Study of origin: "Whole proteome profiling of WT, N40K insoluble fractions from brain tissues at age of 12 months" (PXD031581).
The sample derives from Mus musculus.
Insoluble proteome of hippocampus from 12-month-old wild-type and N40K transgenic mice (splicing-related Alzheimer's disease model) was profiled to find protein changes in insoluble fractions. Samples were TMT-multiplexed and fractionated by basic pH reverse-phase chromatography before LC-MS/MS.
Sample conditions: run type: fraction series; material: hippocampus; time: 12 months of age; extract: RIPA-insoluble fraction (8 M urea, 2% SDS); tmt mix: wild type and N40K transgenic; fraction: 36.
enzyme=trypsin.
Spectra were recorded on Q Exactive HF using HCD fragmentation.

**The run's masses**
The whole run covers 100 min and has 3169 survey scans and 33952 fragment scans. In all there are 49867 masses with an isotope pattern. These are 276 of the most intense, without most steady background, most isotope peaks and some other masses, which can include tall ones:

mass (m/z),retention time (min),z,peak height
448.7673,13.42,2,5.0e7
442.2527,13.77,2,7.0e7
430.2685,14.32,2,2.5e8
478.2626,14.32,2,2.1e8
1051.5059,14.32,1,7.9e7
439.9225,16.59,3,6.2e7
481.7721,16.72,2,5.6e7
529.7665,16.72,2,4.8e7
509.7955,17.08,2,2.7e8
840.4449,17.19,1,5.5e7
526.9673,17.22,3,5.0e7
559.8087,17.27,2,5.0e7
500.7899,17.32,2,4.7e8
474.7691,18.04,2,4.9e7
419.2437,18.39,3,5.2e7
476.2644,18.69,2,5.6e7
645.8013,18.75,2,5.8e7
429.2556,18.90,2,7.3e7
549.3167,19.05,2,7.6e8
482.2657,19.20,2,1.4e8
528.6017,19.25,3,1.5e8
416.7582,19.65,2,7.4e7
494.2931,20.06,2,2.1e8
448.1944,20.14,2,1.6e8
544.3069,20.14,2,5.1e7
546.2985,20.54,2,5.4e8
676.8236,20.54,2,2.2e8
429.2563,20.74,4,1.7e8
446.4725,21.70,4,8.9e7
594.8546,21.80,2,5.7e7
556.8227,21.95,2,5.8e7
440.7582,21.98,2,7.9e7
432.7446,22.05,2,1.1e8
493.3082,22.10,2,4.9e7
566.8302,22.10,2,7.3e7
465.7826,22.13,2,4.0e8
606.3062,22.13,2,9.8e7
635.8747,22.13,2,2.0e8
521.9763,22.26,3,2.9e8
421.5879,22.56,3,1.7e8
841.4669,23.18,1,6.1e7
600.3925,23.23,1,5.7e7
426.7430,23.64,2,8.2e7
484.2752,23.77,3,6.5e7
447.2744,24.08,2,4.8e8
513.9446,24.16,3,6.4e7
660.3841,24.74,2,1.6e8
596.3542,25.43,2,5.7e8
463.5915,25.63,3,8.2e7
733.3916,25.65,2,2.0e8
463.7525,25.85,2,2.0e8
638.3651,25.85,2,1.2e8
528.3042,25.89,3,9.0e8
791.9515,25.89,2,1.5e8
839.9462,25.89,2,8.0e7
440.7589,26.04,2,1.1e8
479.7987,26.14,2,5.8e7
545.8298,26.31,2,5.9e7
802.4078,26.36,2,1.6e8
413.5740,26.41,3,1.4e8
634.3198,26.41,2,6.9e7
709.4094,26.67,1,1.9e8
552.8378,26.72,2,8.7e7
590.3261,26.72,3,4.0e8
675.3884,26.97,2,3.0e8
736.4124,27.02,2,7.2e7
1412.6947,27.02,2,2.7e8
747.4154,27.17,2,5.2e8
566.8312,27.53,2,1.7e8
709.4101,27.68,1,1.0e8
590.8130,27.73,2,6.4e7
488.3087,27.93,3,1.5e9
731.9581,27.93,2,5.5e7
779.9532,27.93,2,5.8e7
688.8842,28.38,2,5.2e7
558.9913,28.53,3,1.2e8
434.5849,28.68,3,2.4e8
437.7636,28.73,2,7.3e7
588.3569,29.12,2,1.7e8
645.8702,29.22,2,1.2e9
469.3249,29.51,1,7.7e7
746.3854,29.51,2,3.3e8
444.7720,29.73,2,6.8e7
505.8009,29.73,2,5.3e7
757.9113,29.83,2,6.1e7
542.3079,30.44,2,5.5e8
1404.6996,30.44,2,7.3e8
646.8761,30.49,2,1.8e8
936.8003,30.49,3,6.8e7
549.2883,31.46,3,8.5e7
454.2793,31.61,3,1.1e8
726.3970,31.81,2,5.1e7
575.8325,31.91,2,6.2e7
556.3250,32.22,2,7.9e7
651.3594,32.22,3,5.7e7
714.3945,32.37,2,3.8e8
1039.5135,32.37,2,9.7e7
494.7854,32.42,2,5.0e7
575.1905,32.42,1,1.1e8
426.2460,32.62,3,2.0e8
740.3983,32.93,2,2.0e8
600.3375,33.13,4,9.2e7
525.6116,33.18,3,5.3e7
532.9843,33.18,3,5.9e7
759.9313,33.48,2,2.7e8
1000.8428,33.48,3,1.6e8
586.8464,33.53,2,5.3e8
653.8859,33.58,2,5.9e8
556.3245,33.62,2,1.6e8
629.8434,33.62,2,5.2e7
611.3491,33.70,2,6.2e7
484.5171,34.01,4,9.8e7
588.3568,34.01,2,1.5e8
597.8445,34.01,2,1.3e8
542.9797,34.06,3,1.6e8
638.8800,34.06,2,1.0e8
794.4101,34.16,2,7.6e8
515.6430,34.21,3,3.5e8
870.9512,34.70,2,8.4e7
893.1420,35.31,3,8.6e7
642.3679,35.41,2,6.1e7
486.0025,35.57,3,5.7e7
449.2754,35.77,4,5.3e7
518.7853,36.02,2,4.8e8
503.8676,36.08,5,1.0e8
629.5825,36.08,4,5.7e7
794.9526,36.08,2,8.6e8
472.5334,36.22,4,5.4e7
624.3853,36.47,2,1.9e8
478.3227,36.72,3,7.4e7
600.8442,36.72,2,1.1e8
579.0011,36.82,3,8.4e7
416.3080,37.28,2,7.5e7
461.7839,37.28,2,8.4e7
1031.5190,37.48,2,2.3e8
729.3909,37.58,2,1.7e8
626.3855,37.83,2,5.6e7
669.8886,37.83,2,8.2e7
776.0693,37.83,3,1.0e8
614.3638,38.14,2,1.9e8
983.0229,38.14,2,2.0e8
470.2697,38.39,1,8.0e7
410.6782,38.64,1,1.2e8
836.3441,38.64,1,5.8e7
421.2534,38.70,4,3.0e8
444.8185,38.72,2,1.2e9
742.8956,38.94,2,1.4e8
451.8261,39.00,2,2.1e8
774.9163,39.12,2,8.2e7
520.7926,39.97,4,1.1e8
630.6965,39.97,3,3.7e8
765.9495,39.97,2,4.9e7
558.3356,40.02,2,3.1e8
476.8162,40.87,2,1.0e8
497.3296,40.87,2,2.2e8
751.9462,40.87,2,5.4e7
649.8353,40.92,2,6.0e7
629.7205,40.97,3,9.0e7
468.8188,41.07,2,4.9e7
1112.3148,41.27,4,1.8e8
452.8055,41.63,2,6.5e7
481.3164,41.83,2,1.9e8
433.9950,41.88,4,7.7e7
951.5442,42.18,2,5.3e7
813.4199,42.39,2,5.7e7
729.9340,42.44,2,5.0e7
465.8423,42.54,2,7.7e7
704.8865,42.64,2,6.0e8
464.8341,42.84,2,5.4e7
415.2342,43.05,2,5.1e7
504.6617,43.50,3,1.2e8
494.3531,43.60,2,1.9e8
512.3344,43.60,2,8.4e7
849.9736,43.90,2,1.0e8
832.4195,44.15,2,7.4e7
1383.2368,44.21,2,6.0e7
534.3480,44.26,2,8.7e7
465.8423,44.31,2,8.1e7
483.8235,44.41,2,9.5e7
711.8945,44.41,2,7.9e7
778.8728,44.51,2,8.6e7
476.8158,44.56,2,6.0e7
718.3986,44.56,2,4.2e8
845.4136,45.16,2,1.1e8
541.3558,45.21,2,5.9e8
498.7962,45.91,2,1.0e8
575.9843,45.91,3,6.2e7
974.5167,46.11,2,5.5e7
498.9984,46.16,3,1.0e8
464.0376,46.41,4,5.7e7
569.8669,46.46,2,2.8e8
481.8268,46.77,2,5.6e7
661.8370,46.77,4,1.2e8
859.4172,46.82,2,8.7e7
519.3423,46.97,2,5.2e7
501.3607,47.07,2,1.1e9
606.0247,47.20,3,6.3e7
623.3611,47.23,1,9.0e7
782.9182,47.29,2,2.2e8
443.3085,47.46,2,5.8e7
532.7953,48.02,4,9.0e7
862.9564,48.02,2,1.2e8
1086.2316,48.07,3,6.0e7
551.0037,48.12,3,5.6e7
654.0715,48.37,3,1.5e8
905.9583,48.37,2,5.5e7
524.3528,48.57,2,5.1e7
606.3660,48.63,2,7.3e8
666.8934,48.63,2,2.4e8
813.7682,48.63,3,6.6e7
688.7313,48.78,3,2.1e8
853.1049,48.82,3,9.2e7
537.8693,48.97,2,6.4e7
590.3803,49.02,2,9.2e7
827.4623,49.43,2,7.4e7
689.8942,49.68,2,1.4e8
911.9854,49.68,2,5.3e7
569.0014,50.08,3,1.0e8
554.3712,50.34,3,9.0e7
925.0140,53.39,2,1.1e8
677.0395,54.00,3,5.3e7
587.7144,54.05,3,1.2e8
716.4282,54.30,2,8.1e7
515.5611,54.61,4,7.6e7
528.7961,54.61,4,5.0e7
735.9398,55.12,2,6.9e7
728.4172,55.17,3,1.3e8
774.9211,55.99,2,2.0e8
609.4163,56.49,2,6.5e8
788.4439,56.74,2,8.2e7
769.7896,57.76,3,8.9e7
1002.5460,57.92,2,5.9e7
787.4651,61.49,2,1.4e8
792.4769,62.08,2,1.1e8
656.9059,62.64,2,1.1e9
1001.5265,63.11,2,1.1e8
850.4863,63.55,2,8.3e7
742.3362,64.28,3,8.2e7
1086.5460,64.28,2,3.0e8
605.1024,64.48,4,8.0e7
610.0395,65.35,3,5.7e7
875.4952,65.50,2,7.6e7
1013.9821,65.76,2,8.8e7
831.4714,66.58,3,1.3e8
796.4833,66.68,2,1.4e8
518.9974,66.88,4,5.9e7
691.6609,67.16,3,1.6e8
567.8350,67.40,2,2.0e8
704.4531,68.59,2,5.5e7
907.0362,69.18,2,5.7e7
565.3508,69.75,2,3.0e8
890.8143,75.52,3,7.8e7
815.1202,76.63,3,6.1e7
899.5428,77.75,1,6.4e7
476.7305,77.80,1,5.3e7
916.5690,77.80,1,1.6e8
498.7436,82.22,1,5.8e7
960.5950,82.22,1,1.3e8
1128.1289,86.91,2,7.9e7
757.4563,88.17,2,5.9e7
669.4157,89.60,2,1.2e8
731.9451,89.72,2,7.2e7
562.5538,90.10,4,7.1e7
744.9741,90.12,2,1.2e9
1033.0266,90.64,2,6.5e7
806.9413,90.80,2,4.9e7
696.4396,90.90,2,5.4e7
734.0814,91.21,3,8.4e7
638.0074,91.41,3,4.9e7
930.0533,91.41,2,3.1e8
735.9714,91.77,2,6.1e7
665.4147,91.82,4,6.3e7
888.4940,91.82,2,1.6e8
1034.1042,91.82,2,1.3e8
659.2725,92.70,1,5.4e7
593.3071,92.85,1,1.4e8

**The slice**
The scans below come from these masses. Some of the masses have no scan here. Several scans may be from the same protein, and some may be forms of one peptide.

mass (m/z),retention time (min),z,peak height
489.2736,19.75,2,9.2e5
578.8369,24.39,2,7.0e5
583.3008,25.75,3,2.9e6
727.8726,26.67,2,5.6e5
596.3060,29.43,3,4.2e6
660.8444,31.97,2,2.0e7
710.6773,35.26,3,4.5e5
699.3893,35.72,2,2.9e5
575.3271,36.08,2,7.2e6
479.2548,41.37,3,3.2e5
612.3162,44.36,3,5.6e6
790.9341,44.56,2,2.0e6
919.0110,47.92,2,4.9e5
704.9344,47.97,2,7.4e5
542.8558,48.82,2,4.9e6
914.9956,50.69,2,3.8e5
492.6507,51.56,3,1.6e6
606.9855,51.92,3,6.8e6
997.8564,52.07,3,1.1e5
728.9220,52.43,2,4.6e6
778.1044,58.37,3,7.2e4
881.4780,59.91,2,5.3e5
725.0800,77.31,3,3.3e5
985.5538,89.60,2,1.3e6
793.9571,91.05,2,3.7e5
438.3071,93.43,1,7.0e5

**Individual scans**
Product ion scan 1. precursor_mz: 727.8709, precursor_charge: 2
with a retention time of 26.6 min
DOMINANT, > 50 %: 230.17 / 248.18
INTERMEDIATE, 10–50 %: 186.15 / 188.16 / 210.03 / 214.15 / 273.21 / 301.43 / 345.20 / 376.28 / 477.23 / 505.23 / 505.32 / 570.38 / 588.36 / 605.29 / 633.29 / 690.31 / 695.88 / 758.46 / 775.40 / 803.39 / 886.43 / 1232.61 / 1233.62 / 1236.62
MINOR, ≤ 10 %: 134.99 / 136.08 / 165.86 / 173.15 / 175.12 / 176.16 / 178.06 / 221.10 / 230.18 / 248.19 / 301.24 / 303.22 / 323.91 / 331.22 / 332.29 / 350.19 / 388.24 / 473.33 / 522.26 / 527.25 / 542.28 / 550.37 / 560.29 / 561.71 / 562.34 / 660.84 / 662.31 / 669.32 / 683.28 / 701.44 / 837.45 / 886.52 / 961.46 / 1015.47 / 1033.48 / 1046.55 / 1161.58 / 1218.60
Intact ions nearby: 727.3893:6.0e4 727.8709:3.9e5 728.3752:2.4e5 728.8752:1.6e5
Putative peptide: (tmt)-DC(cam)QGLM(ox)EK(tmt) (confidence 99%)
Fragment assignments: 376.28: y1 +K(tmt), 505.32: y2 +E, 345.20: b1 +(tmt)-D, 505.23: b2 +C(cam), 633.29: b3 +Q, 690.31: b4 +G, 803.39: b5 +L, 588.36: y3-CH4SO, 701.44: y4-CH4SO, 758.46: y5-CH4SO, 886.52: y6-CH4SO, 1046.55: y7-CH4SO, 886.43: b6-CH4SO, 1015.47: b7-CH4SO, 477.23: a2, 605.29: a3, 662.31: a4, 775.40: a5, 695.88: precursor-CH4SO^2, 230.17: cleaved tag

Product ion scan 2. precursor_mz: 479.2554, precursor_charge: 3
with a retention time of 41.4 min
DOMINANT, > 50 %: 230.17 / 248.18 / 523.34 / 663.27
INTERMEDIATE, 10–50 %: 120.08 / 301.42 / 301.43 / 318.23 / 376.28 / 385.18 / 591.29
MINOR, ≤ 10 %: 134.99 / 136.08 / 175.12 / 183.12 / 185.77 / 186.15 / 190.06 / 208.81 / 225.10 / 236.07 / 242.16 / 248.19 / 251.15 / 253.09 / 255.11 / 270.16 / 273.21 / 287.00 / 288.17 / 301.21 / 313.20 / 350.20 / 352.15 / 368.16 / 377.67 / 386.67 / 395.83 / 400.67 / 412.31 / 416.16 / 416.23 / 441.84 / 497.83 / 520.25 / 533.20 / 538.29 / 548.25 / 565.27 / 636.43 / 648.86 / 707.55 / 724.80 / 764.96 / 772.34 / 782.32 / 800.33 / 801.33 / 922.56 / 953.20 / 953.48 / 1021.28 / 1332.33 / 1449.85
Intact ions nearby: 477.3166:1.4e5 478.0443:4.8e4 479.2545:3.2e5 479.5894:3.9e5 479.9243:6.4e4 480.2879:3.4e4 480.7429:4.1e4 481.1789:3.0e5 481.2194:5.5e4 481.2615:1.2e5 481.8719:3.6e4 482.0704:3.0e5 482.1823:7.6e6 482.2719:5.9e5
Putative peptide: (ac)-ARDYDHLFK(tmt) (confidence 99%)
Fragment assignments: 376.28: y1 +K(tmt), 523.34: y2 +F, 636.43: y3 +L, 270.16: b2 +(ac)-AR, 385.18: b3 +D, 548.25: b4 +Y, 663.27: b5 +D, 800.33: b6 +H, 400.67: b6^2, 368.16: b3-NH3, 782.32: b6-H2O, 242.16: a2, 520.25: a4, 772.34: a6, 225.10: internal-DH-CO, 251.15: internal-HL, 253.09: internal-DH, 416.16: internal-YDH, 120.08: F immonium, 136.08: Y immonium, 230.17: cleaved tag

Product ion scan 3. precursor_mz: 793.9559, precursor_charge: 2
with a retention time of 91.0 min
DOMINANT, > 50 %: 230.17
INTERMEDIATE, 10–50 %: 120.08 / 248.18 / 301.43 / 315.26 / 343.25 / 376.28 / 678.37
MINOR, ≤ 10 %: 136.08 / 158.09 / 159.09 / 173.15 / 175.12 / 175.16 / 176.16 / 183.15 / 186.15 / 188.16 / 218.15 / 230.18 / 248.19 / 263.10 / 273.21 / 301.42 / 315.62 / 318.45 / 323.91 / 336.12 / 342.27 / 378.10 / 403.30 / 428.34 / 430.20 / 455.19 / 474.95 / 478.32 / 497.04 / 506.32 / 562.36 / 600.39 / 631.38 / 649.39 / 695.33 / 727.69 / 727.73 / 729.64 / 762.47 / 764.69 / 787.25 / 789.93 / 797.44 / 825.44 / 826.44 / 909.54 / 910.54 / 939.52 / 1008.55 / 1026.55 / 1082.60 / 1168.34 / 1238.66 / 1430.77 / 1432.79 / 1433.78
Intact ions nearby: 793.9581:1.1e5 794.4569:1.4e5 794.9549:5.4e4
Putative peptide: (tmt)-LYGDFLSWK(tmt) (confidence 99%)
Fragment assignments: 376.28: y1 +K(tmt), 562.36: y2 +W, 649.39: y3 +S, 762.47: y4 +L, 909.54: y5 +F, 343.25: b1 +(tmt)-L, 506.32: b2 +Y, 678.37: b4 +GD, 825.44: b5 +F, 631.38: y3-H2O, 315.26: a1, 478.32: a2, 797.44: a5, 336.12: internal-YGD, 120.08: F immonium, 136.08: Y immonium, 159.09: W immonium, 230.17: cleaved tag

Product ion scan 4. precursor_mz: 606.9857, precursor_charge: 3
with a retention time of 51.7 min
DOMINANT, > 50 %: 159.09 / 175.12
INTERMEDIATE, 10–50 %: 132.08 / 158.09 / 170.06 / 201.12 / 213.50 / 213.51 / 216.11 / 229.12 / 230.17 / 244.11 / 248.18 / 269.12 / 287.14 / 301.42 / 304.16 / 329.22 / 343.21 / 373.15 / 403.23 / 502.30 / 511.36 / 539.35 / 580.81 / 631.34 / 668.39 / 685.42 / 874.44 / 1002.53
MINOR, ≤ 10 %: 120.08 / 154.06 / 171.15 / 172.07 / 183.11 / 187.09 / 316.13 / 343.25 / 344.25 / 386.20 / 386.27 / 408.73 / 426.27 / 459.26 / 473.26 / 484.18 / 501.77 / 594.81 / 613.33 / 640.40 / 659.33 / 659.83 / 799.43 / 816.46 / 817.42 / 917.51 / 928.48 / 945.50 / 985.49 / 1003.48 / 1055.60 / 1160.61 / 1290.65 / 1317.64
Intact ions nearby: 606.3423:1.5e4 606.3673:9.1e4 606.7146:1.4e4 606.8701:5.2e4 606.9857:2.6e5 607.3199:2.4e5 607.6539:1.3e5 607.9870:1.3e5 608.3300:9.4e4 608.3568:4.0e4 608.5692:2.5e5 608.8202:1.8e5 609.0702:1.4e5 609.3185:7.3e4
Putative peptide: (tmt)-RGLEMEGWEVVER (confidence 99%)
Fragment assignments: 175.12: y1 +R, 304.16: y2 +E, 403.23: y3 +V, 502.30: y4 +V, 631.34: y5 +E, 817.42: y6 +W, 874.44: y7 +G, 1003.48: y8 +E, 386.27: b1 +(tmt)-R, 685.42: b4 +GLE, 343.21: b4^2, 816.46: b5 +M, 408.73: b5^2, 945.50: b6 +E, 473.26: b6^2, 1002.53: b7 +G, 501.77: b7^2, 594.81: b8^2 +W, 1317.64: b9 +E, 659.33: b9^2, 158.09: y1-NH3, 287.14: y2-NH3, 386.20: y3-NH3, 613.33: y5-H2O, 426.27: b2-NH3, 539.35: b3-NH3, 668.39: b4-NH3, 799.43: b5-NH3, 928.48: b6-NH3, 985.49: b7-NH3, 917.51: a6, 201.12: internal-EV-CO, 216.11: internal-GW-CO, 229.12: internal-EV, 244.11: internal-GW, 316.13: internal-WE, 373.15: internal-EGW, 159.09: W immonium, 230.17: cleaved tag, 659.83: b9^2 isotope

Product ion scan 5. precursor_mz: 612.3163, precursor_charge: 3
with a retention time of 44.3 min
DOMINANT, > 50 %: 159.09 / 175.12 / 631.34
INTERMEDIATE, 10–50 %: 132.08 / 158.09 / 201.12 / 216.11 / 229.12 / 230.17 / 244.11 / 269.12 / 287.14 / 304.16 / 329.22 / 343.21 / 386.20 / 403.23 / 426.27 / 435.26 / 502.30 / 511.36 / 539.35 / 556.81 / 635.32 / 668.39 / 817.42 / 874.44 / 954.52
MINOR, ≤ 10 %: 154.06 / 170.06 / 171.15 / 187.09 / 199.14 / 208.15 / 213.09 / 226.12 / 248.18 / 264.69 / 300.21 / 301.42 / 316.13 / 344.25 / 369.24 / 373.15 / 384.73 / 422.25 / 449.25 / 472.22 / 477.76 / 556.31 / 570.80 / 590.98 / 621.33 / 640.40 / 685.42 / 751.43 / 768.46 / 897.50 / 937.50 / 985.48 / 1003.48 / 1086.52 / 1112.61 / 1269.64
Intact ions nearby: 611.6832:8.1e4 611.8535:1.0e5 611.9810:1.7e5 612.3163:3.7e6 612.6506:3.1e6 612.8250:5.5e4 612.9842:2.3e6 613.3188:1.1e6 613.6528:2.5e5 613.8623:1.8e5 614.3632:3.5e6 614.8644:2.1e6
Compared with scan 4, the neutral mass is about 15.99 Da heavier. Recurring here: that scan's y1, y2, y3, y4, y5, y6, y7 and y8.
Putative peptide: (tmt)-RGLEM(ox)EGWEVVER (confidence 99%)
Fragment assignments: 175.12: y1 +R, 304.16: y2 +E, 403.23: y3 +V, 502.30: y4 +V, 631.34: y5 +E, 817.42: y6 +W, 874.44: y7 +G, 1003.48: y8 +E, 685.42: b4, 343.21: b4^2, 158.09: y1-NH3, 287.14: y2-NH3, 386.20: y3-NH3, 985.48: y8-H2O, 1086.52: y9-CH4SO, 426.27: b2-NH3, 539.35: b3-NH3, 668.39: b4-NH3, 768.46: b5-CH4SO, 897.50: b6-CH4SO, 954.52: b7-CH4SO, 1269.64: b9-CH4SO, 590.98: precursor-CH4SO^3, 171.15: internal-VV-CO, 199.14: internal-VV, 201.12: internal-EV-CO, 216.11: internal-GW-CO, 229.12: internal-EV, 244.11: internal-GW, 316.13: internal-WE, 373.15: internal-EGW, 472.22: internal-GWEV, 159.09: W immonium, 230.17: cleaved tag

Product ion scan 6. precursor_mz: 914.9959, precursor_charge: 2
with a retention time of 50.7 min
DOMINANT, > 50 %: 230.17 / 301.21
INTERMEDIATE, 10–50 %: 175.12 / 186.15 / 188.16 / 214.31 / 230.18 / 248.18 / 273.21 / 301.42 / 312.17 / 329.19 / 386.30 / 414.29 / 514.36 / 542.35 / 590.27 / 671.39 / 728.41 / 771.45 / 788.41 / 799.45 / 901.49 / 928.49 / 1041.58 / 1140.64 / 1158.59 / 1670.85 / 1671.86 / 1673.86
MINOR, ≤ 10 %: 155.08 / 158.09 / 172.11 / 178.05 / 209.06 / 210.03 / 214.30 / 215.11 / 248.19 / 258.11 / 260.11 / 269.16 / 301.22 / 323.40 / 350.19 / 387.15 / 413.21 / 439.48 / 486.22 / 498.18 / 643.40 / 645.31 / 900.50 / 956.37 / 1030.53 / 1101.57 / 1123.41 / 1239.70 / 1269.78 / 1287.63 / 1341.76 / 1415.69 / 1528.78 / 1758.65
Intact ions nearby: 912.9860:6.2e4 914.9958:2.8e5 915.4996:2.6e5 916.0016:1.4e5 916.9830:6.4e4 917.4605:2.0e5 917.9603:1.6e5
Putative peptide: (tmt)-ALQEGAEIVVC(cam)TPGR (confidence 99%)
Fragment assignments: 175.12: y1 +R, 329.19: y3 +PG, 590.27: y5 +C(cam)T, 788.41: y7 +VV, 901.49: y8 +I, 1030.53: y9 +E, 1101.57: y10 +A, 1158.59: y11 +G, 1287.63: y12 +E, 1415.69: y13 +Q, 1528.78: y14 +L, 301.21: b1 +(tmt)-A, 414.29: b2 +L, 542.35: b3 +Q, 671.39: b4 +E, 728.41: b5 +G, 799.45: b6 +A, 928.49: b7 +E, 1041.58: b8 +I, 1140.64: b9 +V, 1239.70: b10 +V, 158.09: y1-NH3, 215.11: y2-NH3, 312.17: y3-NH3, 413.21: y4-NH3, 273.21: a1, 386.30: a2, 514.36: a3, 643.40: a4, 771.45: a6, 900.50: a7, 155.08: internal-PG, 258.11: internal-QE, 260.11: internal-VC(cam), 387.15: internal-EGAE, 230.17: cleaved tag

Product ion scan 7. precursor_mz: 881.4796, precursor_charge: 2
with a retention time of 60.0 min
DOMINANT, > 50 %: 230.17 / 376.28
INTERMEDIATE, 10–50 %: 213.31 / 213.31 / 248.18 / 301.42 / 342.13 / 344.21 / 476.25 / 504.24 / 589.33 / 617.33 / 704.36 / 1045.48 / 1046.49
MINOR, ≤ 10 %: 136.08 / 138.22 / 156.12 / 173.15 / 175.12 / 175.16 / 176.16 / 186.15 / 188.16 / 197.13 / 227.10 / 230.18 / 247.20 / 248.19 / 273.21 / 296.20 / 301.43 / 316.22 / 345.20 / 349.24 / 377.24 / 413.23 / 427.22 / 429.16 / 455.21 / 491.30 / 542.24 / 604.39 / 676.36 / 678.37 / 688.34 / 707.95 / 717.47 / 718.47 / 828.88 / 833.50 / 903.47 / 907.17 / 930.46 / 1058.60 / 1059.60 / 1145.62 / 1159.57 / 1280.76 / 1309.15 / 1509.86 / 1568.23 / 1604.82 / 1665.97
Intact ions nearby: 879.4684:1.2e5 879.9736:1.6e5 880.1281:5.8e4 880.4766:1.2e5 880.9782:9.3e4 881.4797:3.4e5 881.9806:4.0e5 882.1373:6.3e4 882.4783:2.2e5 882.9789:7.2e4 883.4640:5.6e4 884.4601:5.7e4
Putative peptide: (tmt)-NC(cam)LSPEDIIDK(tmt) (confidence 99%)
Fragment assignments: 376.28: y1 +K(tmt), 491.30: y2 +D, 604.39: y3 +I, 717.47: y4 +I, 1058.60: y7 +PED, 1145.62: y8 +S, 344.21: b1 +(tmt)-N, 504.24: b2 +C(cam), 617.33: b3 +L, 704.36: b4 +S, 930.46: b6 +PE, 1045.48: b7 +D, 316.22: a1, 476.25: a2, 589.33: a3, 676.36: a4, 342.13: internal-PED, 427.22: internal-LSPE, 429.16: internal-SPED, 455.21: internal-PEDI, 230.17: cleaved tag, 1046.49: b7 isotope

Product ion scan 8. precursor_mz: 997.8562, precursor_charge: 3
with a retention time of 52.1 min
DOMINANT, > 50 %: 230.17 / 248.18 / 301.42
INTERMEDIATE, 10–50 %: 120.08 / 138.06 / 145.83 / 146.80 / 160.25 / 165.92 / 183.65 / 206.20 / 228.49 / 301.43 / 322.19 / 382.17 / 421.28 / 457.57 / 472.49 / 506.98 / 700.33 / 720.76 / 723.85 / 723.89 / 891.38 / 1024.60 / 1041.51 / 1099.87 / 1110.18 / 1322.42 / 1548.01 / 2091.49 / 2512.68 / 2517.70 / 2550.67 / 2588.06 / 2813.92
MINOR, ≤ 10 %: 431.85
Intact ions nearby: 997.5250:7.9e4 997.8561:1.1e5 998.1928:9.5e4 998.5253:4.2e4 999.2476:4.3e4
Putative peptide: no peptide assigned

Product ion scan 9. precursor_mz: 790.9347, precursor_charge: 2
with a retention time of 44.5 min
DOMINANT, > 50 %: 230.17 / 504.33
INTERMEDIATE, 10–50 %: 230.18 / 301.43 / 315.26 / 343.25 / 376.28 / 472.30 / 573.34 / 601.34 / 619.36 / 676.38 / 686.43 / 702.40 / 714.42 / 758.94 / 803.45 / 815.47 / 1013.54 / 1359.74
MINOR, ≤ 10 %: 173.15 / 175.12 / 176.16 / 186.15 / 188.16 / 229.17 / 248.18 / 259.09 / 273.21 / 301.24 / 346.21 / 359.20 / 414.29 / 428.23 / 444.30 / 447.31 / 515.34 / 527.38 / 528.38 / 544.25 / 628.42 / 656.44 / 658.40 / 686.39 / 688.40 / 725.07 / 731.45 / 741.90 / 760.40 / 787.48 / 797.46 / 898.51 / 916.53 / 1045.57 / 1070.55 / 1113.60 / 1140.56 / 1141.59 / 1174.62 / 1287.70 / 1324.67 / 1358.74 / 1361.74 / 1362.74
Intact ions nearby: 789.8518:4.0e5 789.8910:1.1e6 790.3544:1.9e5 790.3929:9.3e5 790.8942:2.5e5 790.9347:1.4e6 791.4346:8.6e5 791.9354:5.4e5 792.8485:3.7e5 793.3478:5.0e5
Putative peptide: (tmt)-LEEITM(ox)DGAK(tmt) (confidence 99%)
Fragment assignments: 376.28: y1 +K(tmt), 447.31: y2 +A, 504.33: y3 +G, 619.36: y4 +D, 343.25: b1 +(tmt)-L, 472.30: b2 +E, 601.34: b3 +E, 714.42: b4 +I, 815.47: b5 +T, 702.40: y5-CH4SO, 803.45: y6-CH4SO, 916.53: y7-CH4SO, 1045.57: y8-CH4SO, 1174.62: y9-CH4SO, 797.46: b5-H2O, 898.51: b6-CH4SO, 1013.54: b7-CH4SO, 1070.55: b8-CH4SO, 1141.59: b9-CH4SO, 315.26: a1, 444.30: a2, 573.34: a3, 686.43: a4, 787.48: a5, 758.94: precursor-CH4SO^2, 259.09: internal-EE, 230.17: cleaved tag

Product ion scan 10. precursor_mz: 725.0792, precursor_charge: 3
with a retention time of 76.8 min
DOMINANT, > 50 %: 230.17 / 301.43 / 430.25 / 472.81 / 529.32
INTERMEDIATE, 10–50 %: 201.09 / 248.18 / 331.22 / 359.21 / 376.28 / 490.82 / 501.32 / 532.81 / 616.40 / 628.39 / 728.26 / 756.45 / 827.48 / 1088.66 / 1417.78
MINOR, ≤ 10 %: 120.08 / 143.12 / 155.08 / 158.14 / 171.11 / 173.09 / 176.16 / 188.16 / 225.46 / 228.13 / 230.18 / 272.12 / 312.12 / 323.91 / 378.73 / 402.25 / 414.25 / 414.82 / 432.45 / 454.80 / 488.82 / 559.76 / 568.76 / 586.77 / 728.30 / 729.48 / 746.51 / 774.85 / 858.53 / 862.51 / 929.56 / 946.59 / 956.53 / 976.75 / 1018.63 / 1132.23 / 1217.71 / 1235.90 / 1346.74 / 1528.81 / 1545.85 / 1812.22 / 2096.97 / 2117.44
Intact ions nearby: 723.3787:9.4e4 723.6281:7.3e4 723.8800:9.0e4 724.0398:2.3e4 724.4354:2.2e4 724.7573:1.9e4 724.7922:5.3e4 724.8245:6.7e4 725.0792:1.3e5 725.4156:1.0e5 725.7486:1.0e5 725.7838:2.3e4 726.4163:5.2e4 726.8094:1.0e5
Putative peptide: (tmt)-EAVVQAEEAAAEITRK(tmt) (confidence 99%)
Fragment assignments: 376.28: y1 +K(tmt), 746.51: y4 +ITR, 946.59: y6 +AE, 1088.66: y8 +AA, 1217.71: y9 +E, 1346.74: y10 +E, 1417.78: y11 +A, 1545.85: y12 +Q, 359.21: b1 +(tmt)-E, 430.25: b2 +A, 529.32: b3 +V, 628.39: b4 +V, 756.45: b5 +Q, 827.48: b6 +A, 956.53: b7 +E, 616.40: y3-NH3, 729.48: y4-NH3, 858.53: y5-NH3, 929.56: y6-NH3, 1528.81: y12-NH3, 331.22: a1, 402.25: a2, 501.32: a3, 143.12: internal-AV-CO, 171.11: internal-AV, 173.09: internal-AE-CO, 201.09: internal-AE, 228.13: internal-VQ, 272.12: internal-EAA, 230.17: cleaved tag

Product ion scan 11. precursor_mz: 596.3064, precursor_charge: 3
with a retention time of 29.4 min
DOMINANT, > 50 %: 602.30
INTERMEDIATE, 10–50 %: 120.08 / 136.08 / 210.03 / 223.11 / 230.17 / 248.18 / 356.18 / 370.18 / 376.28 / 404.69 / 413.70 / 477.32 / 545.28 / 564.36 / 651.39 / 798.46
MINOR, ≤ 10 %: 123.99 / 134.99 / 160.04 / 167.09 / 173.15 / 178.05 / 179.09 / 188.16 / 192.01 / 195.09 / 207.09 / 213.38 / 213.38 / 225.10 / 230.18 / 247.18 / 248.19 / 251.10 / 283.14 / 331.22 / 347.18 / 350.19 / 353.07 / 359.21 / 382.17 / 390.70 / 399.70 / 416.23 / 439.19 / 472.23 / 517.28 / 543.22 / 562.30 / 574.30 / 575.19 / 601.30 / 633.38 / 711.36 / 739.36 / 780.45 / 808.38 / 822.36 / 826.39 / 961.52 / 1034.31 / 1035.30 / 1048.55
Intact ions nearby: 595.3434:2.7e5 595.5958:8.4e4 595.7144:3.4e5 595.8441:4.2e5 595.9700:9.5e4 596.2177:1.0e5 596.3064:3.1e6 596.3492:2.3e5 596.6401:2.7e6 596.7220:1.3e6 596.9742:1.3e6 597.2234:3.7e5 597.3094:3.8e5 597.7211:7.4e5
Putative peptide: (tmt)-EGEGHSYFSSTK(tmt) (confidence 99%)
Fragment assignments: 376.28: y1 +K(tmt), 477.32: y2 +T, 564.36: y3 +S, 651.39: y4 +S, 798.46: y5 +F, 961.52: y6 +Y, 1048.55: y7 +S, 359.21: b1 +(tmt)-E, 416.23: b2 +G, 545.28: b3 +E, 602.30: b4 +G, 739.36: b5 +H, 370.18: b5^2, 826.39: b6 +S, 413.70: b6^2, 633.38: y4-H2O, 780.45: y5-H2O, 808.38: b6-H2O, 404.69: b6-H2O^2, 331.22: a1, 517.28: a3, 574.30: a4, 711.36: a5, 167.09: internal-GH-CO, 195.09: internal-GH, 207.09: internal-HS-H2O, 223.11: internal-SY-CO, 225.10: internal-HS, 251.10: internal-SY, 120.08: F immonium, 136.08: Y immonium, 230.17: cleaved tag

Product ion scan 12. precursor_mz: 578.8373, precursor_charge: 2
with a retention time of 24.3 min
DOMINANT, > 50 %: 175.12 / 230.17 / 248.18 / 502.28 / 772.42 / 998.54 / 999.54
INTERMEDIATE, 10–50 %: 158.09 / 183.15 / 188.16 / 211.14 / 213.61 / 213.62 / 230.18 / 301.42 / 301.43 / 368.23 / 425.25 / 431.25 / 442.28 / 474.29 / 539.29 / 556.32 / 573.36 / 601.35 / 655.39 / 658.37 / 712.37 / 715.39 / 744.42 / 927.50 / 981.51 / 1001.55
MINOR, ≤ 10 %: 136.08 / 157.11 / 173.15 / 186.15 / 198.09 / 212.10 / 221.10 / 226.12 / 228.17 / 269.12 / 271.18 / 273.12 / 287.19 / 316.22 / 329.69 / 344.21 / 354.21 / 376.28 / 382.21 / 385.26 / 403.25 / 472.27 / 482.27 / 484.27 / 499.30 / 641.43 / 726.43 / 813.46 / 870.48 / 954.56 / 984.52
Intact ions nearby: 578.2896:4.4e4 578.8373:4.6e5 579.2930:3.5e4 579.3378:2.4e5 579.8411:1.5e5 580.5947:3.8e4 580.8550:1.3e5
Putative peptide: (tmt)-GGSAVGGGPLR (confidence 99%)
Fragment assignments: 175.12: y1 +R, 385.26: y3 +PL, 442.28: y4 +G, 499.30: y5 +G, 556.32: y6 +G, 655.39: y7 +V, 726.43: y8 +A, 813.46: y9 +S, 870.48: y10 +G, 287.19: b1 +(tmt)-G, 344.21: b2 +G, 431.25: b3 +S, 502.28: b4 +A, 601.35: b5 +V, 658.37: b6 +G, 715.39: b7 +G, 772.42: b8 +G, 157.11: y1-H2O, 158.09: y1-NH3, 271.18: y2-NH3, 368.23: y3-NH3, 425.25: y4-NH3, 482.27: y5-NH3, 539.29: y6-NH3, 484.27: b4-H2O, 316.22: a2, 403.25: a3, 474.29: a4, 573.36: a5, 744.42: a8, 183.15: internal-PL-CO, 211.14: internal-PL, 212.10: internal-GGP, 269.12: internal-GGGP, 230.17: cleaved tag

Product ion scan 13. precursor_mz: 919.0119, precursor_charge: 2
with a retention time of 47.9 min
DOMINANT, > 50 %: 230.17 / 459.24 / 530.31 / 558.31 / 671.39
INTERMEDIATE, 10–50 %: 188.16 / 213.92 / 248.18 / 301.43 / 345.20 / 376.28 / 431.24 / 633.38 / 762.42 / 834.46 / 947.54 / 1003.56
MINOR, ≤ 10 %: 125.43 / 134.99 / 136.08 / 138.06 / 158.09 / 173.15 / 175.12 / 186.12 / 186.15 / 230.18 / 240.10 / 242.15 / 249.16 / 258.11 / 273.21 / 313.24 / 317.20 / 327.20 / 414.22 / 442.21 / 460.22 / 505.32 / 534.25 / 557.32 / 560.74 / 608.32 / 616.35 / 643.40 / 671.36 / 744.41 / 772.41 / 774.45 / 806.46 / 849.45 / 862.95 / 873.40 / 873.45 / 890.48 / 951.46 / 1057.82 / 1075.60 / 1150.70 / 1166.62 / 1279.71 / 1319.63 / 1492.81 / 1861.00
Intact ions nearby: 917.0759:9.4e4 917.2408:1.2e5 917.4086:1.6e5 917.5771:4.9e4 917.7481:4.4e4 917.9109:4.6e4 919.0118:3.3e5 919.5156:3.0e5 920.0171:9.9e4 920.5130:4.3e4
Putative peptide: (tmt)-DNVLYLQEQEK(tmt) (confidence 99%)
Fragment assignments: 376.28: y1 +K(tmt), 505.32: y2 +E, 633.38: y3 +Q, 762.42: y4 +E, 890.48: y5 +Q, 1003.56: y6 +L, 1166.62: y7 +Y, 1279.71: y8 +L, 1492.81: y10 +NV, 345.20: b1 +(tmt)-D, 459.24: b2 +N, 558.31: b3 +V, 671.39: b4 +L, 834.46: b5 +Y, 947.54: b6 +L, 1075.60: b7 +Q, 616.35: y3-NH3, 744.41: y4-H2O, 873.45: y5-NH3, 442.21: b2-NH3, 317.20: a1, 431.24: a2, 530.31: a3, 643.40: a4, 806.46: a5, 240.10: internal-QE-H2O, 242.15: internal-LQ, 258.11: internal-QE, 327.20: internal-NVL, 534.25: internal-YLQE, 136.08: Y immonium, 230.17: cleaved tag

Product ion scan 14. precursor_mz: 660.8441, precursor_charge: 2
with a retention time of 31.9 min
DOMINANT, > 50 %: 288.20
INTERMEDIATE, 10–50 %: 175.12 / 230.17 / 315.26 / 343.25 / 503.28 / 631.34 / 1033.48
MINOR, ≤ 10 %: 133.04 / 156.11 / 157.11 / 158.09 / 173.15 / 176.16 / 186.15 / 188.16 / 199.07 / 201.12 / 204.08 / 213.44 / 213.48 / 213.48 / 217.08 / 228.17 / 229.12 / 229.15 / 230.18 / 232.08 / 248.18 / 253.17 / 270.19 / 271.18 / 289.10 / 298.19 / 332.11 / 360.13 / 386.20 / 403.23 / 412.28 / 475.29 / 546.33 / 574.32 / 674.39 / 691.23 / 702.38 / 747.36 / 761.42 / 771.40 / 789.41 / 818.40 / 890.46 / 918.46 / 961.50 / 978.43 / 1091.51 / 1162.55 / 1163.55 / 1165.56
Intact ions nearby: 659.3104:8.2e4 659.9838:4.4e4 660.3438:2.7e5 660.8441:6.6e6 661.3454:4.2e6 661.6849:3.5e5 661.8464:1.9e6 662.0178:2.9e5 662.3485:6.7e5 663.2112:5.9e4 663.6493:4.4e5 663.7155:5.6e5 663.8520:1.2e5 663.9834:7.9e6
Putative peptide: (tmt)-LC(cam)AGASEDIR (confidence 99%)
Fragment assignments: 175.12: y1 +R, 288.20: y2 +I, 403.23: y3 +D, 747.36: y7, 818.40: y8 +A, 978.43: y9 +C(cam), 343.25: b1 +(tmt)-L, 503.28: b2 +C(cam), 574.32: b3 +A, 631.34: b4 +G, 702.38: b5 +A, 789.41: b6 +S, 918.46: b7 +E, 1033.48: b8 +D, 157.11: y1-H2O, 158.09: y1-NH3, 270.19: y2-H2O, 271.18: y2-NH3, 386.20: y3-NH3, 771.40: b6-H2O, 315.26: a1, 475.29: a2, 546.33: a3, 674.39: a5, 761.42: a6, 890.46: a7, 199.07: internal-SE-H2O, 201.12: internal-DI-CO, 204.08: internal-C(cam)A-CO, 217.08: internal-SE, 229.12: internal-DI, 232.08: internal-C(cam)A, 289.10: internal-C(cam)AG, 332.11: internal-SED, 360.13: internal-C(cam)AGA, 133.04: C(cam) immonium, 230.17: cleaved tag

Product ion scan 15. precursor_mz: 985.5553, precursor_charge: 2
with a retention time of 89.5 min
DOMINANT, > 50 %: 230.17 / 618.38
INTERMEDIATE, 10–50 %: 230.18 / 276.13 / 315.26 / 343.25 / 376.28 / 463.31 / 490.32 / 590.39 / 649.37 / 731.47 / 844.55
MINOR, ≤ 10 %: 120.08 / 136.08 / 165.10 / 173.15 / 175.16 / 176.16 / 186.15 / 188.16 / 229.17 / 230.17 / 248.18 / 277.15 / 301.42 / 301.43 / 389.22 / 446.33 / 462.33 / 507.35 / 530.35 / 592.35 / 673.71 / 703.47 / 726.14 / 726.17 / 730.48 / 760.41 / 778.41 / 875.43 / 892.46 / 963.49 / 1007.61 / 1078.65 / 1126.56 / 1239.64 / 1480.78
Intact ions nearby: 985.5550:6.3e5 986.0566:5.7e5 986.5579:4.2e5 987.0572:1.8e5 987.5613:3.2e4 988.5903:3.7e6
Putative peptide: (tmt)-IFQILYANEGESK(tmt) (confidence 99%)
Fragment assignments: 376.28: y1 +K(tmt), 463.31: y2 +S, 592.35: y3 +E, 649.37: y4 +G, 778.41: y5 +E, 892.46: y6 +N, 963.49: y7 +A, 1126.56: y8 +Y, 1239.64: y9 +L, 1480.78: y11 +QI, 343.25: b1 +(tmt)-I, 490.32: b2 +F, 618.38: b3 +Q, 731.47: b4 +I, 844.55: b5 +L, 1007.61: b6 +Y, 1078.65: b7 +A, 760.41: y5-H2O, 875.43: y6-NH3, 315.26: a1, 462.33: a2, 590.39: a3, 703.47: a4, 276.13: internal-FQ, 277.15: internal-LY, 389.22: internal-FQI, 120.08: F immonium, 136.08: Y immonium, 230.17: cleaved tag

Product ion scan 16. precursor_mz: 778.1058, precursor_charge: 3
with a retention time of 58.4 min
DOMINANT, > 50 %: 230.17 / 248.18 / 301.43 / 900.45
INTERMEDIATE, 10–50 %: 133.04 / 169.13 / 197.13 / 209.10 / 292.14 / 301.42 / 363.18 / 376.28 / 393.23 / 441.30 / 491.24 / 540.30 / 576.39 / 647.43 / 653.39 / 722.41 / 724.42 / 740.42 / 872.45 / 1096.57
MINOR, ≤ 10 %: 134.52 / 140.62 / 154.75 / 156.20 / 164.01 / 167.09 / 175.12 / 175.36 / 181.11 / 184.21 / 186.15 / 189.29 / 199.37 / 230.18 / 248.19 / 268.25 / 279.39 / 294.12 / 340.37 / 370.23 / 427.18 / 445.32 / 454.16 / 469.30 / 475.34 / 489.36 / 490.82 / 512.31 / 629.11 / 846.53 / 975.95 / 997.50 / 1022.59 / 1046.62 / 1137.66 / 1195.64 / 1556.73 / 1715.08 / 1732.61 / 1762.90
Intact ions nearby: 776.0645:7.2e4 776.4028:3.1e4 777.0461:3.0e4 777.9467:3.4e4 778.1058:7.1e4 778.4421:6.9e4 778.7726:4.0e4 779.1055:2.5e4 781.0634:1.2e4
Putative peptide: (tmt)-YFLSC(cam)PVVPGHAQATVK(tmt) (confidence 99%)
Fragment assignments: 376.28: y1 +K(tmt), 475.34: y2 +V, 576.39: y3 +T, 647.43: y4 +A, 846.53: y6 +AQ, 1137.66: y9 +PGH, 393.23: b1 +(tmt)-Y, 540.30: b2 +F, 653.39: b3 +L, 740.42: b4 +S, 900.45: b5 +C(cam), 997.50: b6 +P, 1096.57: b7 +V, 1195.64: b8 +V, 1022.59: y8-H2O, 722.41: b4-H2O, 512.31: a2, 872.45: a5, 292.14: internal-PGH, 363.18: internal-PGHA, 491.24: internal-PGHAQ, 133.04: C(cam) immonium, 230.17: cleaved tag

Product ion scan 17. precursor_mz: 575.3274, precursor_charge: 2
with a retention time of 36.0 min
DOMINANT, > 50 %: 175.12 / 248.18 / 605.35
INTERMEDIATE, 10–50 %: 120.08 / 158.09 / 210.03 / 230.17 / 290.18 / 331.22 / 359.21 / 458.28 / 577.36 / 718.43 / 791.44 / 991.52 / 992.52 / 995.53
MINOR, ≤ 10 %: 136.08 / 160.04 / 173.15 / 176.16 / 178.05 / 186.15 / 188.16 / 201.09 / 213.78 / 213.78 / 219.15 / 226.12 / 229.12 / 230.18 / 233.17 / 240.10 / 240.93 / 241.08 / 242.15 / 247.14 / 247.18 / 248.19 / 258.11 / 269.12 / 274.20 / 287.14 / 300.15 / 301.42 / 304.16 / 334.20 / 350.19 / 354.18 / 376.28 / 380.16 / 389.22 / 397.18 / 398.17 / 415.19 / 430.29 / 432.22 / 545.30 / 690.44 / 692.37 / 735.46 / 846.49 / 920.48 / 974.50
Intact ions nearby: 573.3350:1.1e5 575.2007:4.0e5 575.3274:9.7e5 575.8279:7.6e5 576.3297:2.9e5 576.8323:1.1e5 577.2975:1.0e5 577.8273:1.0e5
Putative peptide: (tmt)-EVFIQER (confidence 99%)
Fragment assignments: 175.12: y1 +R, 304.16: y2 +E, 432.22: y3 +Q, 545.30: y4 +I, 692.37: y5 +F, 791.44: y6 +V, 359.21: b1 +(tmt)-E, 458.28: b2 +V, 605.35: b3 +F, 718.43: b4 +I, 846.49: b5 +Q, 158.09: y1-NH3, 287.14: y2-NH3, 415.19: y3-NH3, 331.22: a1, 430.29: a2, 577.36: a3, 690.44: a4, 219.15: internal-VF-CO, 240.10: internal-QE-H2O, 242.15: internal-IQ, 247.14: internal-VF, 258.11: internal-QE, 389.22: internal-FIQ, 120.08: F immonium, 230.17: cleaved tag

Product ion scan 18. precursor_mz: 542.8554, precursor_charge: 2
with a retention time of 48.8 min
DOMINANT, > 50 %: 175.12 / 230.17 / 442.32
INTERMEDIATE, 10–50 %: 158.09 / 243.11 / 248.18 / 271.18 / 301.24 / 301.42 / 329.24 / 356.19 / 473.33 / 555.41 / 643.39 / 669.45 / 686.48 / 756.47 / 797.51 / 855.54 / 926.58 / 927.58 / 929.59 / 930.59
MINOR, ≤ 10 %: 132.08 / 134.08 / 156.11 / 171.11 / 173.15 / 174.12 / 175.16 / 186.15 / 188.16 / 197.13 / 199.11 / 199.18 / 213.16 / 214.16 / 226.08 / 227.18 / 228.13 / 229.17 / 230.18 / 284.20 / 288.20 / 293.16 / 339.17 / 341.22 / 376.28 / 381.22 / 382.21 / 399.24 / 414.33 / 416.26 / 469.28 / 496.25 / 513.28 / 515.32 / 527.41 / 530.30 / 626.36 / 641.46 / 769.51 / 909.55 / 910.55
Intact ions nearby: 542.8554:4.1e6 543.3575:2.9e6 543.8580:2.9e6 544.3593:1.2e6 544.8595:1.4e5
Putative peptide: (tmt)-VLLNQLR (confidence 99%)
Fragment assignments: 175.12: y1 +R, 288.20: y2 +L, 416.26: y3 +Q, 530.30: y4 +N, 643.39: y5 +L, 756.47: y6 +L, 329.24: b1 +(tmt)-V, 442.32: b2 +L, 555.41: b3 +L, 669.45: b4 +N, 797.51: b5 +Q, 158.09: y1-NH3, 271.18: y2-NH3, 399.24: y3-NH3, 513.28: y4-NH3, 626.36: y5-NH3, 301.24: a1, 414.33: a2, 527.41: a3, 641.46: a4, 769.51: a5, 199.18: internal-LL-CO, 227.18: internal-LL, 228.13: internal-LN, 243.11: internal-NQ, 341.22: internal-LLN, 356.19: internal-LNQ, 469.28: internal-LLNQ, 230.17: cleaved tag

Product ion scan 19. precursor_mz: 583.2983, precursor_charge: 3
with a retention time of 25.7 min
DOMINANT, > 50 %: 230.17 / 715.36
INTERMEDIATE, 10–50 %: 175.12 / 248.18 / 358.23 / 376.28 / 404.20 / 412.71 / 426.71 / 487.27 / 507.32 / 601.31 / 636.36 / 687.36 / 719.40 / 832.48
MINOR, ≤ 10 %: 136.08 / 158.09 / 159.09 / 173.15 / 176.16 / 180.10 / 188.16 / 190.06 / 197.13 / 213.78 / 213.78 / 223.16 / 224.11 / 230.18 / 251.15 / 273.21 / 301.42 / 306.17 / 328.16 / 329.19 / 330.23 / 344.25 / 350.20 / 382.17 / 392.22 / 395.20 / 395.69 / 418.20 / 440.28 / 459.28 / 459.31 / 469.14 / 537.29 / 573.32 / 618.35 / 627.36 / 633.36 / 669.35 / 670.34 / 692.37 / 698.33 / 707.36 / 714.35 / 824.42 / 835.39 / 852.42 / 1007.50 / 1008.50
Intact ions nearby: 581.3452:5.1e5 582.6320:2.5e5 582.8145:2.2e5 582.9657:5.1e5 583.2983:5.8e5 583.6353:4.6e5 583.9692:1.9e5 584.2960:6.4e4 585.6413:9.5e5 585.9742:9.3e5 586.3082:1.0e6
Putative peptide: (tmt)-QENNHLM(ox)EMK(tmt) (confidence 90%)
Fragment assignments: 376.28: y1 +K(tmt), 507.32: y2 +M, 636.36: y3 +E, 358.23: b1 +(tmt)-Q, 487.27: b2 +E, 601.31: b3 +N, 715.36: b4 +N, 852.42: b5 +H, 426.71: b5^2, 618.35: y3-H2O, 719.40: y4-CH4SO, 832.48: y5-CH4SO, 698.33: b4-NH3, 835.39: b5-NH3, 418.20: b5-NH3^2, 330.23: a1, 459.28: a2, 573.32: a3, 687.36: a4, 824.42: a5, 223.16: internal-HL-CO, 251.15: internal-HL, 230.17: cleaved tag

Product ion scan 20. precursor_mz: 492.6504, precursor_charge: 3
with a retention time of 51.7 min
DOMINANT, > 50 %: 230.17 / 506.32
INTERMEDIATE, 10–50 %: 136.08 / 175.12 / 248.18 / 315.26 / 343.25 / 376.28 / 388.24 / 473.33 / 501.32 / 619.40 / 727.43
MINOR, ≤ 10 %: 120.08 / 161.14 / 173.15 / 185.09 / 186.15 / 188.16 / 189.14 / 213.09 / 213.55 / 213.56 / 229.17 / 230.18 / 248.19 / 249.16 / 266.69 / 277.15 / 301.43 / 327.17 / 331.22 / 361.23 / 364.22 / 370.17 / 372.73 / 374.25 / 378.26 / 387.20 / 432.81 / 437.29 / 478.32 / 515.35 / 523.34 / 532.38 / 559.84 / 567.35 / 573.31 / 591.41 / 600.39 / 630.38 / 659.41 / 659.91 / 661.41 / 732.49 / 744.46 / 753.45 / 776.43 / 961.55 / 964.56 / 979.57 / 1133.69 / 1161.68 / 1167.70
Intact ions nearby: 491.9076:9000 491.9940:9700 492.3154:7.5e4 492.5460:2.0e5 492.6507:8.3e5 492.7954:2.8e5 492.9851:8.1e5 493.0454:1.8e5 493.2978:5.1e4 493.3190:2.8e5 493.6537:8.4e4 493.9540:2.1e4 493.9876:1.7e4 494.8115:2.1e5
Putative peptide: (tmt)-IYLLPDRK(tmt) (confidence 99%)
Fragment assignments: 376.28: y1 +K(tmt), 532.38: y2 +R, 266.69: y2^2, 744.46: y4 +PD, 372.73: y4^2, 1133.69: y7 +YLL, 567.35: y7^2, 343.25: b1 +(tmt)-I, 506.32: b2 +Y, 619.40: b3 +L, 732.49: b4 +L, 515.35: y2-NH3, 630.38: y3-NH3, 727.43: y4-NH3, 364.22: y4-NH3^2, 315.26: a1, 478.32: a2, 591.41: a3, 136.08: Y immonium, 230.17: cleaved tag

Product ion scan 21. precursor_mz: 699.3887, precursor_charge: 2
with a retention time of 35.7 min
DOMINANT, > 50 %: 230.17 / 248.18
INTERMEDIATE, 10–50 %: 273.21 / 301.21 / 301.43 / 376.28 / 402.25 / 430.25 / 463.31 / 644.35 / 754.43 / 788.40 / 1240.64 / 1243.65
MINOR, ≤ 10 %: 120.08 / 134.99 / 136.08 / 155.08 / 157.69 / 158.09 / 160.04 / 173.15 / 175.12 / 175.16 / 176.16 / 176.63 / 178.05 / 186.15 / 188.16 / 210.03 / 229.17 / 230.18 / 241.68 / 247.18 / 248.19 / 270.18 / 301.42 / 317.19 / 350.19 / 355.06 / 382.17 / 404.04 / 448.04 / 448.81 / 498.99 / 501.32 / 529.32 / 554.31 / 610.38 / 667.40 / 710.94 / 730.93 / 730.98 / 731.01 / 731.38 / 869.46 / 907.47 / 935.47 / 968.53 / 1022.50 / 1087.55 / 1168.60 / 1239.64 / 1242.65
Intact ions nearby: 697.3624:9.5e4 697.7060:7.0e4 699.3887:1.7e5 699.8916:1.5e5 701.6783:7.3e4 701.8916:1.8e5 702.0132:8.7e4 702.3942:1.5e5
Putative peptide: (tmt)-AEVDSGFSK(tmt) (confidence 99%)
Fragment assignments: 376.28: y1 +K(tmt), 463.31: y2 +S, 610.38: y3 +F, 667.40: y4 +G, 754.43: y5 +S, 869.46: y6 +D, 968.53: y7 +V, 301.21: b1 +(tmt)-A, 430.25: b2 +E, 529.32: b3 +V, 644.35: b4 +D, 731.38: b5 +S, 788.40: b6 +G, 935.47: b7 +F, 1022.50: b8 +S, 273.21: a1, 402.25: a2, 501.32: a3, 907.47: a7, 120.08: F immonium, 230.17: cleaved tag

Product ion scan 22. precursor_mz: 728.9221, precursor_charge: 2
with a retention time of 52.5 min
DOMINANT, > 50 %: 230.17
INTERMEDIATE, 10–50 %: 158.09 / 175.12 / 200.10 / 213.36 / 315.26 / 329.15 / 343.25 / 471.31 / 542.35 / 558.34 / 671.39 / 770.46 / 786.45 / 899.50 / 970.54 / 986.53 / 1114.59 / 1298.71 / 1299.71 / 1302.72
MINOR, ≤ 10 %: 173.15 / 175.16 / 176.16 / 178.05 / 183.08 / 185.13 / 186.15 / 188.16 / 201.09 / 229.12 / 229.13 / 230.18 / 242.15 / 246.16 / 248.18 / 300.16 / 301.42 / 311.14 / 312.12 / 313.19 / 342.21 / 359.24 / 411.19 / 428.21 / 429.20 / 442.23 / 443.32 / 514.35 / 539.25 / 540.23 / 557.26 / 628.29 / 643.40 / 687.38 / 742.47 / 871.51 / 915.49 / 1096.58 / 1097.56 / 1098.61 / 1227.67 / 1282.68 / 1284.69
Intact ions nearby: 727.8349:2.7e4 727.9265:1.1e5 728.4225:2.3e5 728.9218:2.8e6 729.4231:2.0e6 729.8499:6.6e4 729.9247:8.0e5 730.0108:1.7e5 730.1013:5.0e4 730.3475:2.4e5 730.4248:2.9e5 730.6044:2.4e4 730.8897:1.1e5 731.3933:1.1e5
Putative peptide: (tmt)-IQAEVEAQLAR (confidence 99%)
Fragment assignments: 175.12: y1 +R, 246.16: y2 +A, 359.24: y3 +L, 558.34: y5 +AQ, 687.38: y6 +E, 786.45: y7 +V, 915.49: y8 +E, 986.53: y9 +A, 1114.59: y10 +Q, 343.25: b1 +(tmt)-I, 471.31: b2 +Q, 542.35: b3 +A, 671.39: b4 +E, 770.46: b5 +V, 899.50: b6 +E, 970.54: b7 +A, 1098.61: b8 +Q, 158.09: y1-NH3, 229.13: y2-NH3, 342.21: y3-NH3, 1096.58: y10-H2O, 1097.56: y10-NH3, 315.26: a1, 443.32: a2, 514.35: a3, 643.40: a4, 742.47: a5, 871.51: a6, 183.08: internal-AE-H2O, 185.13: internal-LA, 200.10: internal-QA, 201.09: internal-AE, 229.12: internal-EV, 242.15: internal-QL, 300.16: internal-AEV, 311.14: internal-QAE-H2O, 313.19: internal-AQL, 329.15: internal-QAE, 428.21: internal-QAEV, 429.20: internal-AEVE, 442.23: internal-EAQL, 230.17: cleaved tag

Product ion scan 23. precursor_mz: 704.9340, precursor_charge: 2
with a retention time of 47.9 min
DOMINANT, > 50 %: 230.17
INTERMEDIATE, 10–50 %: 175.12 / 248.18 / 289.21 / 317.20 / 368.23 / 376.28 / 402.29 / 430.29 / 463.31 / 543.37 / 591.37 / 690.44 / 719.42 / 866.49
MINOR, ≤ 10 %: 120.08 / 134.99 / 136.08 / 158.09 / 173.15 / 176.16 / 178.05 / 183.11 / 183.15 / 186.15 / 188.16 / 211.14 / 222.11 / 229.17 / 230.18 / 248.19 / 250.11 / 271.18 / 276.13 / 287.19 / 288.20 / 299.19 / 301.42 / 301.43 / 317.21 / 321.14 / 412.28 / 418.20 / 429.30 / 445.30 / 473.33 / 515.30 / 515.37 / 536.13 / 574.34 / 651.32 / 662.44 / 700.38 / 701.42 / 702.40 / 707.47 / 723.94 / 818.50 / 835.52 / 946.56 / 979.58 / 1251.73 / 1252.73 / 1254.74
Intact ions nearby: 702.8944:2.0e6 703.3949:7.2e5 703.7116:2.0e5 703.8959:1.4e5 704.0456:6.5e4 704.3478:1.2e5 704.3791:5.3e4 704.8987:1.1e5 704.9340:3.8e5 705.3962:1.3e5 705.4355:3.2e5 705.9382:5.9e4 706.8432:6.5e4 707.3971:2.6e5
Putative peptide: (tmt)-SILFQQSK(tmt) (confidence 99%)
Fragment assignments: 376.28: y1 +K(tmt), 463.31: y2 +S, 591.37: y3 +Q, 719.42: y4 +Q, 866.49: y5 +F, 979.58: y6 +L, 317.20: b1 +(tmt)-S, 430.29: b2 +I, 543.37: b3 +L, 690.44: b4 +F, 818.50: b5 +Q, 946.56: b6 +Q, 445.30: y2-H2O, 574.34: y3-NH3, 701.42: y4-H2O, 702.40: y4-NH3, 412.28: b2-H2O, 289.21: a1, 402.29: a2, 515.37: a3, 662.44: a4, 276.13: internal-FQ, 120.08: F immonium, 230.17: cleaved tag

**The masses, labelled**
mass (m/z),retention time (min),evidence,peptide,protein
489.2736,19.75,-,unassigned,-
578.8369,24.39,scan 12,(tmt)-GGSAVGGGPLR,Syt3
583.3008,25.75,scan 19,(tmt)-QENNHLM(ox)EMK(tmt),Rock2
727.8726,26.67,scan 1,(tmt)-DC(cam)QGLM(ox)EK(tmt),Pde4b
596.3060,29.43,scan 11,(tmt)-EGEGHSYFSSTK(tmt),Pde4b
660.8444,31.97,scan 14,(tmt)-LC(cam)AGASEDIR,Myo6
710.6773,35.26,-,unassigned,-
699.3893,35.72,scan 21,(tmt)-AEVDSGFSK(tmt),Cttnbp2
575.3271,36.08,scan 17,(tmt)-EVFIQER,Cttnbp2
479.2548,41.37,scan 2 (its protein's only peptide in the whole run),(ac)-ARDYDHLFK(tmt),Rab35 (rests on one peptide)
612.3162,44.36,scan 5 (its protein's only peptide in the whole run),(tmt)-RGLEM(ox)EGWEVVER,Dnajc11 (rests on one peptide)
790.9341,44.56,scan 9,(tmt)-LEEITM(ox)DGAK(tmt),Nop56
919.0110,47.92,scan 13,(tmt)-DNVLYLQEQEK(tmt),Usp35
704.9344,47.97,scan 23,(tmt)-SILFQQSK(tmt),Wars2
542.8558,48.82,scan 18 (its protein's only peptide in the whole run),(tmt)-VLLNQLR,Tubgcp3 (rests on one peptide)
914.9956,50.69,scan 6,(tmt)-ALQEGAEIVVC(cam)TPGR,Ddx42
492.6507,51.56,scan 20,(tmt)-IYLLPDRK(tmt),Syt3 (or a close relative)
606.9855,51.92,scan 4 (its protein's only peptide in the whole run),(tmt)-RGLEMEGWEVVER,Dnajc11 (rests on one peptide)
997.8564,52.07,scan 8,unassigned,-
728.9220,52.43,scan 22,(tmt)-IQAEVEAQLAR,Myo6
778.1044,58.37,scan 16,(tmt)-YFLSC(cam)PVVPGHAQATVK(tmt),Cttnbp2
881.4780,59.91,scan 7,(tmt)-NC(cam)LSPEDIIDK(tmt),Trappc9
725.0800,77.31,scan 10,(tmt)-EAVVQAEEAAAEITRK(tmt),Nop56
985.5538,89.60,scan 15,(tmt)-IFQILYANEGESK(tmt),Rock2
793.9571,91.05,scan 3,(tmt)-LYGDFLSWK(tmt),Trappc9
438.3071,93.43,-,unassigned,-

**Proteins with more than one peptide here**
- Scans 1 and 11: 2 peptides of Phosphodiesterase (Pde4b, B1AWC9). These scans cover residues 670-677 and 695-706 of its 736 residues.
- Scans 3 and 7: 2 peptides of Trafficking protein particle complex subunit 9 (Trappc9, Q3U0M1). These scans cover residues 316-326 and 762-770 of its 1148 residues.
- Scans 9 and 10: 2 peptides of Nucleolar protein 56 (Nop56, Q9D6Z1). These scans cover residues 231-240 and 423-438 of its 580 residues.
- Scans 12 and 20: 2 peptides of Synaptotagmin-3 (Syt3, O35681). These scans cover residues 88-98 and 338-345 of its 587 residues. 1 of the peptides could also come from a close relative.
- Scans 14 and 22: 2 peptides of Unconventional myosin-VI (Myo6, Q64331). These scans cover residues 251-260 and 981-991 of its 1262 residues.
- Scans 15 and 19: 2 peptides of Rho-associated protein kinase 2 (Rock2, P70336). These scans cover residues 829-838 and 1227-1239 of its 1388 residues.
- Scans 16, 17 and 21: 3 peptides of Cortactin-binding protein 2 (Cttnbp2, B9EJA2). These scans cover residues 68-74, 1149-1157 and 1325-1341 of its 1648 residues.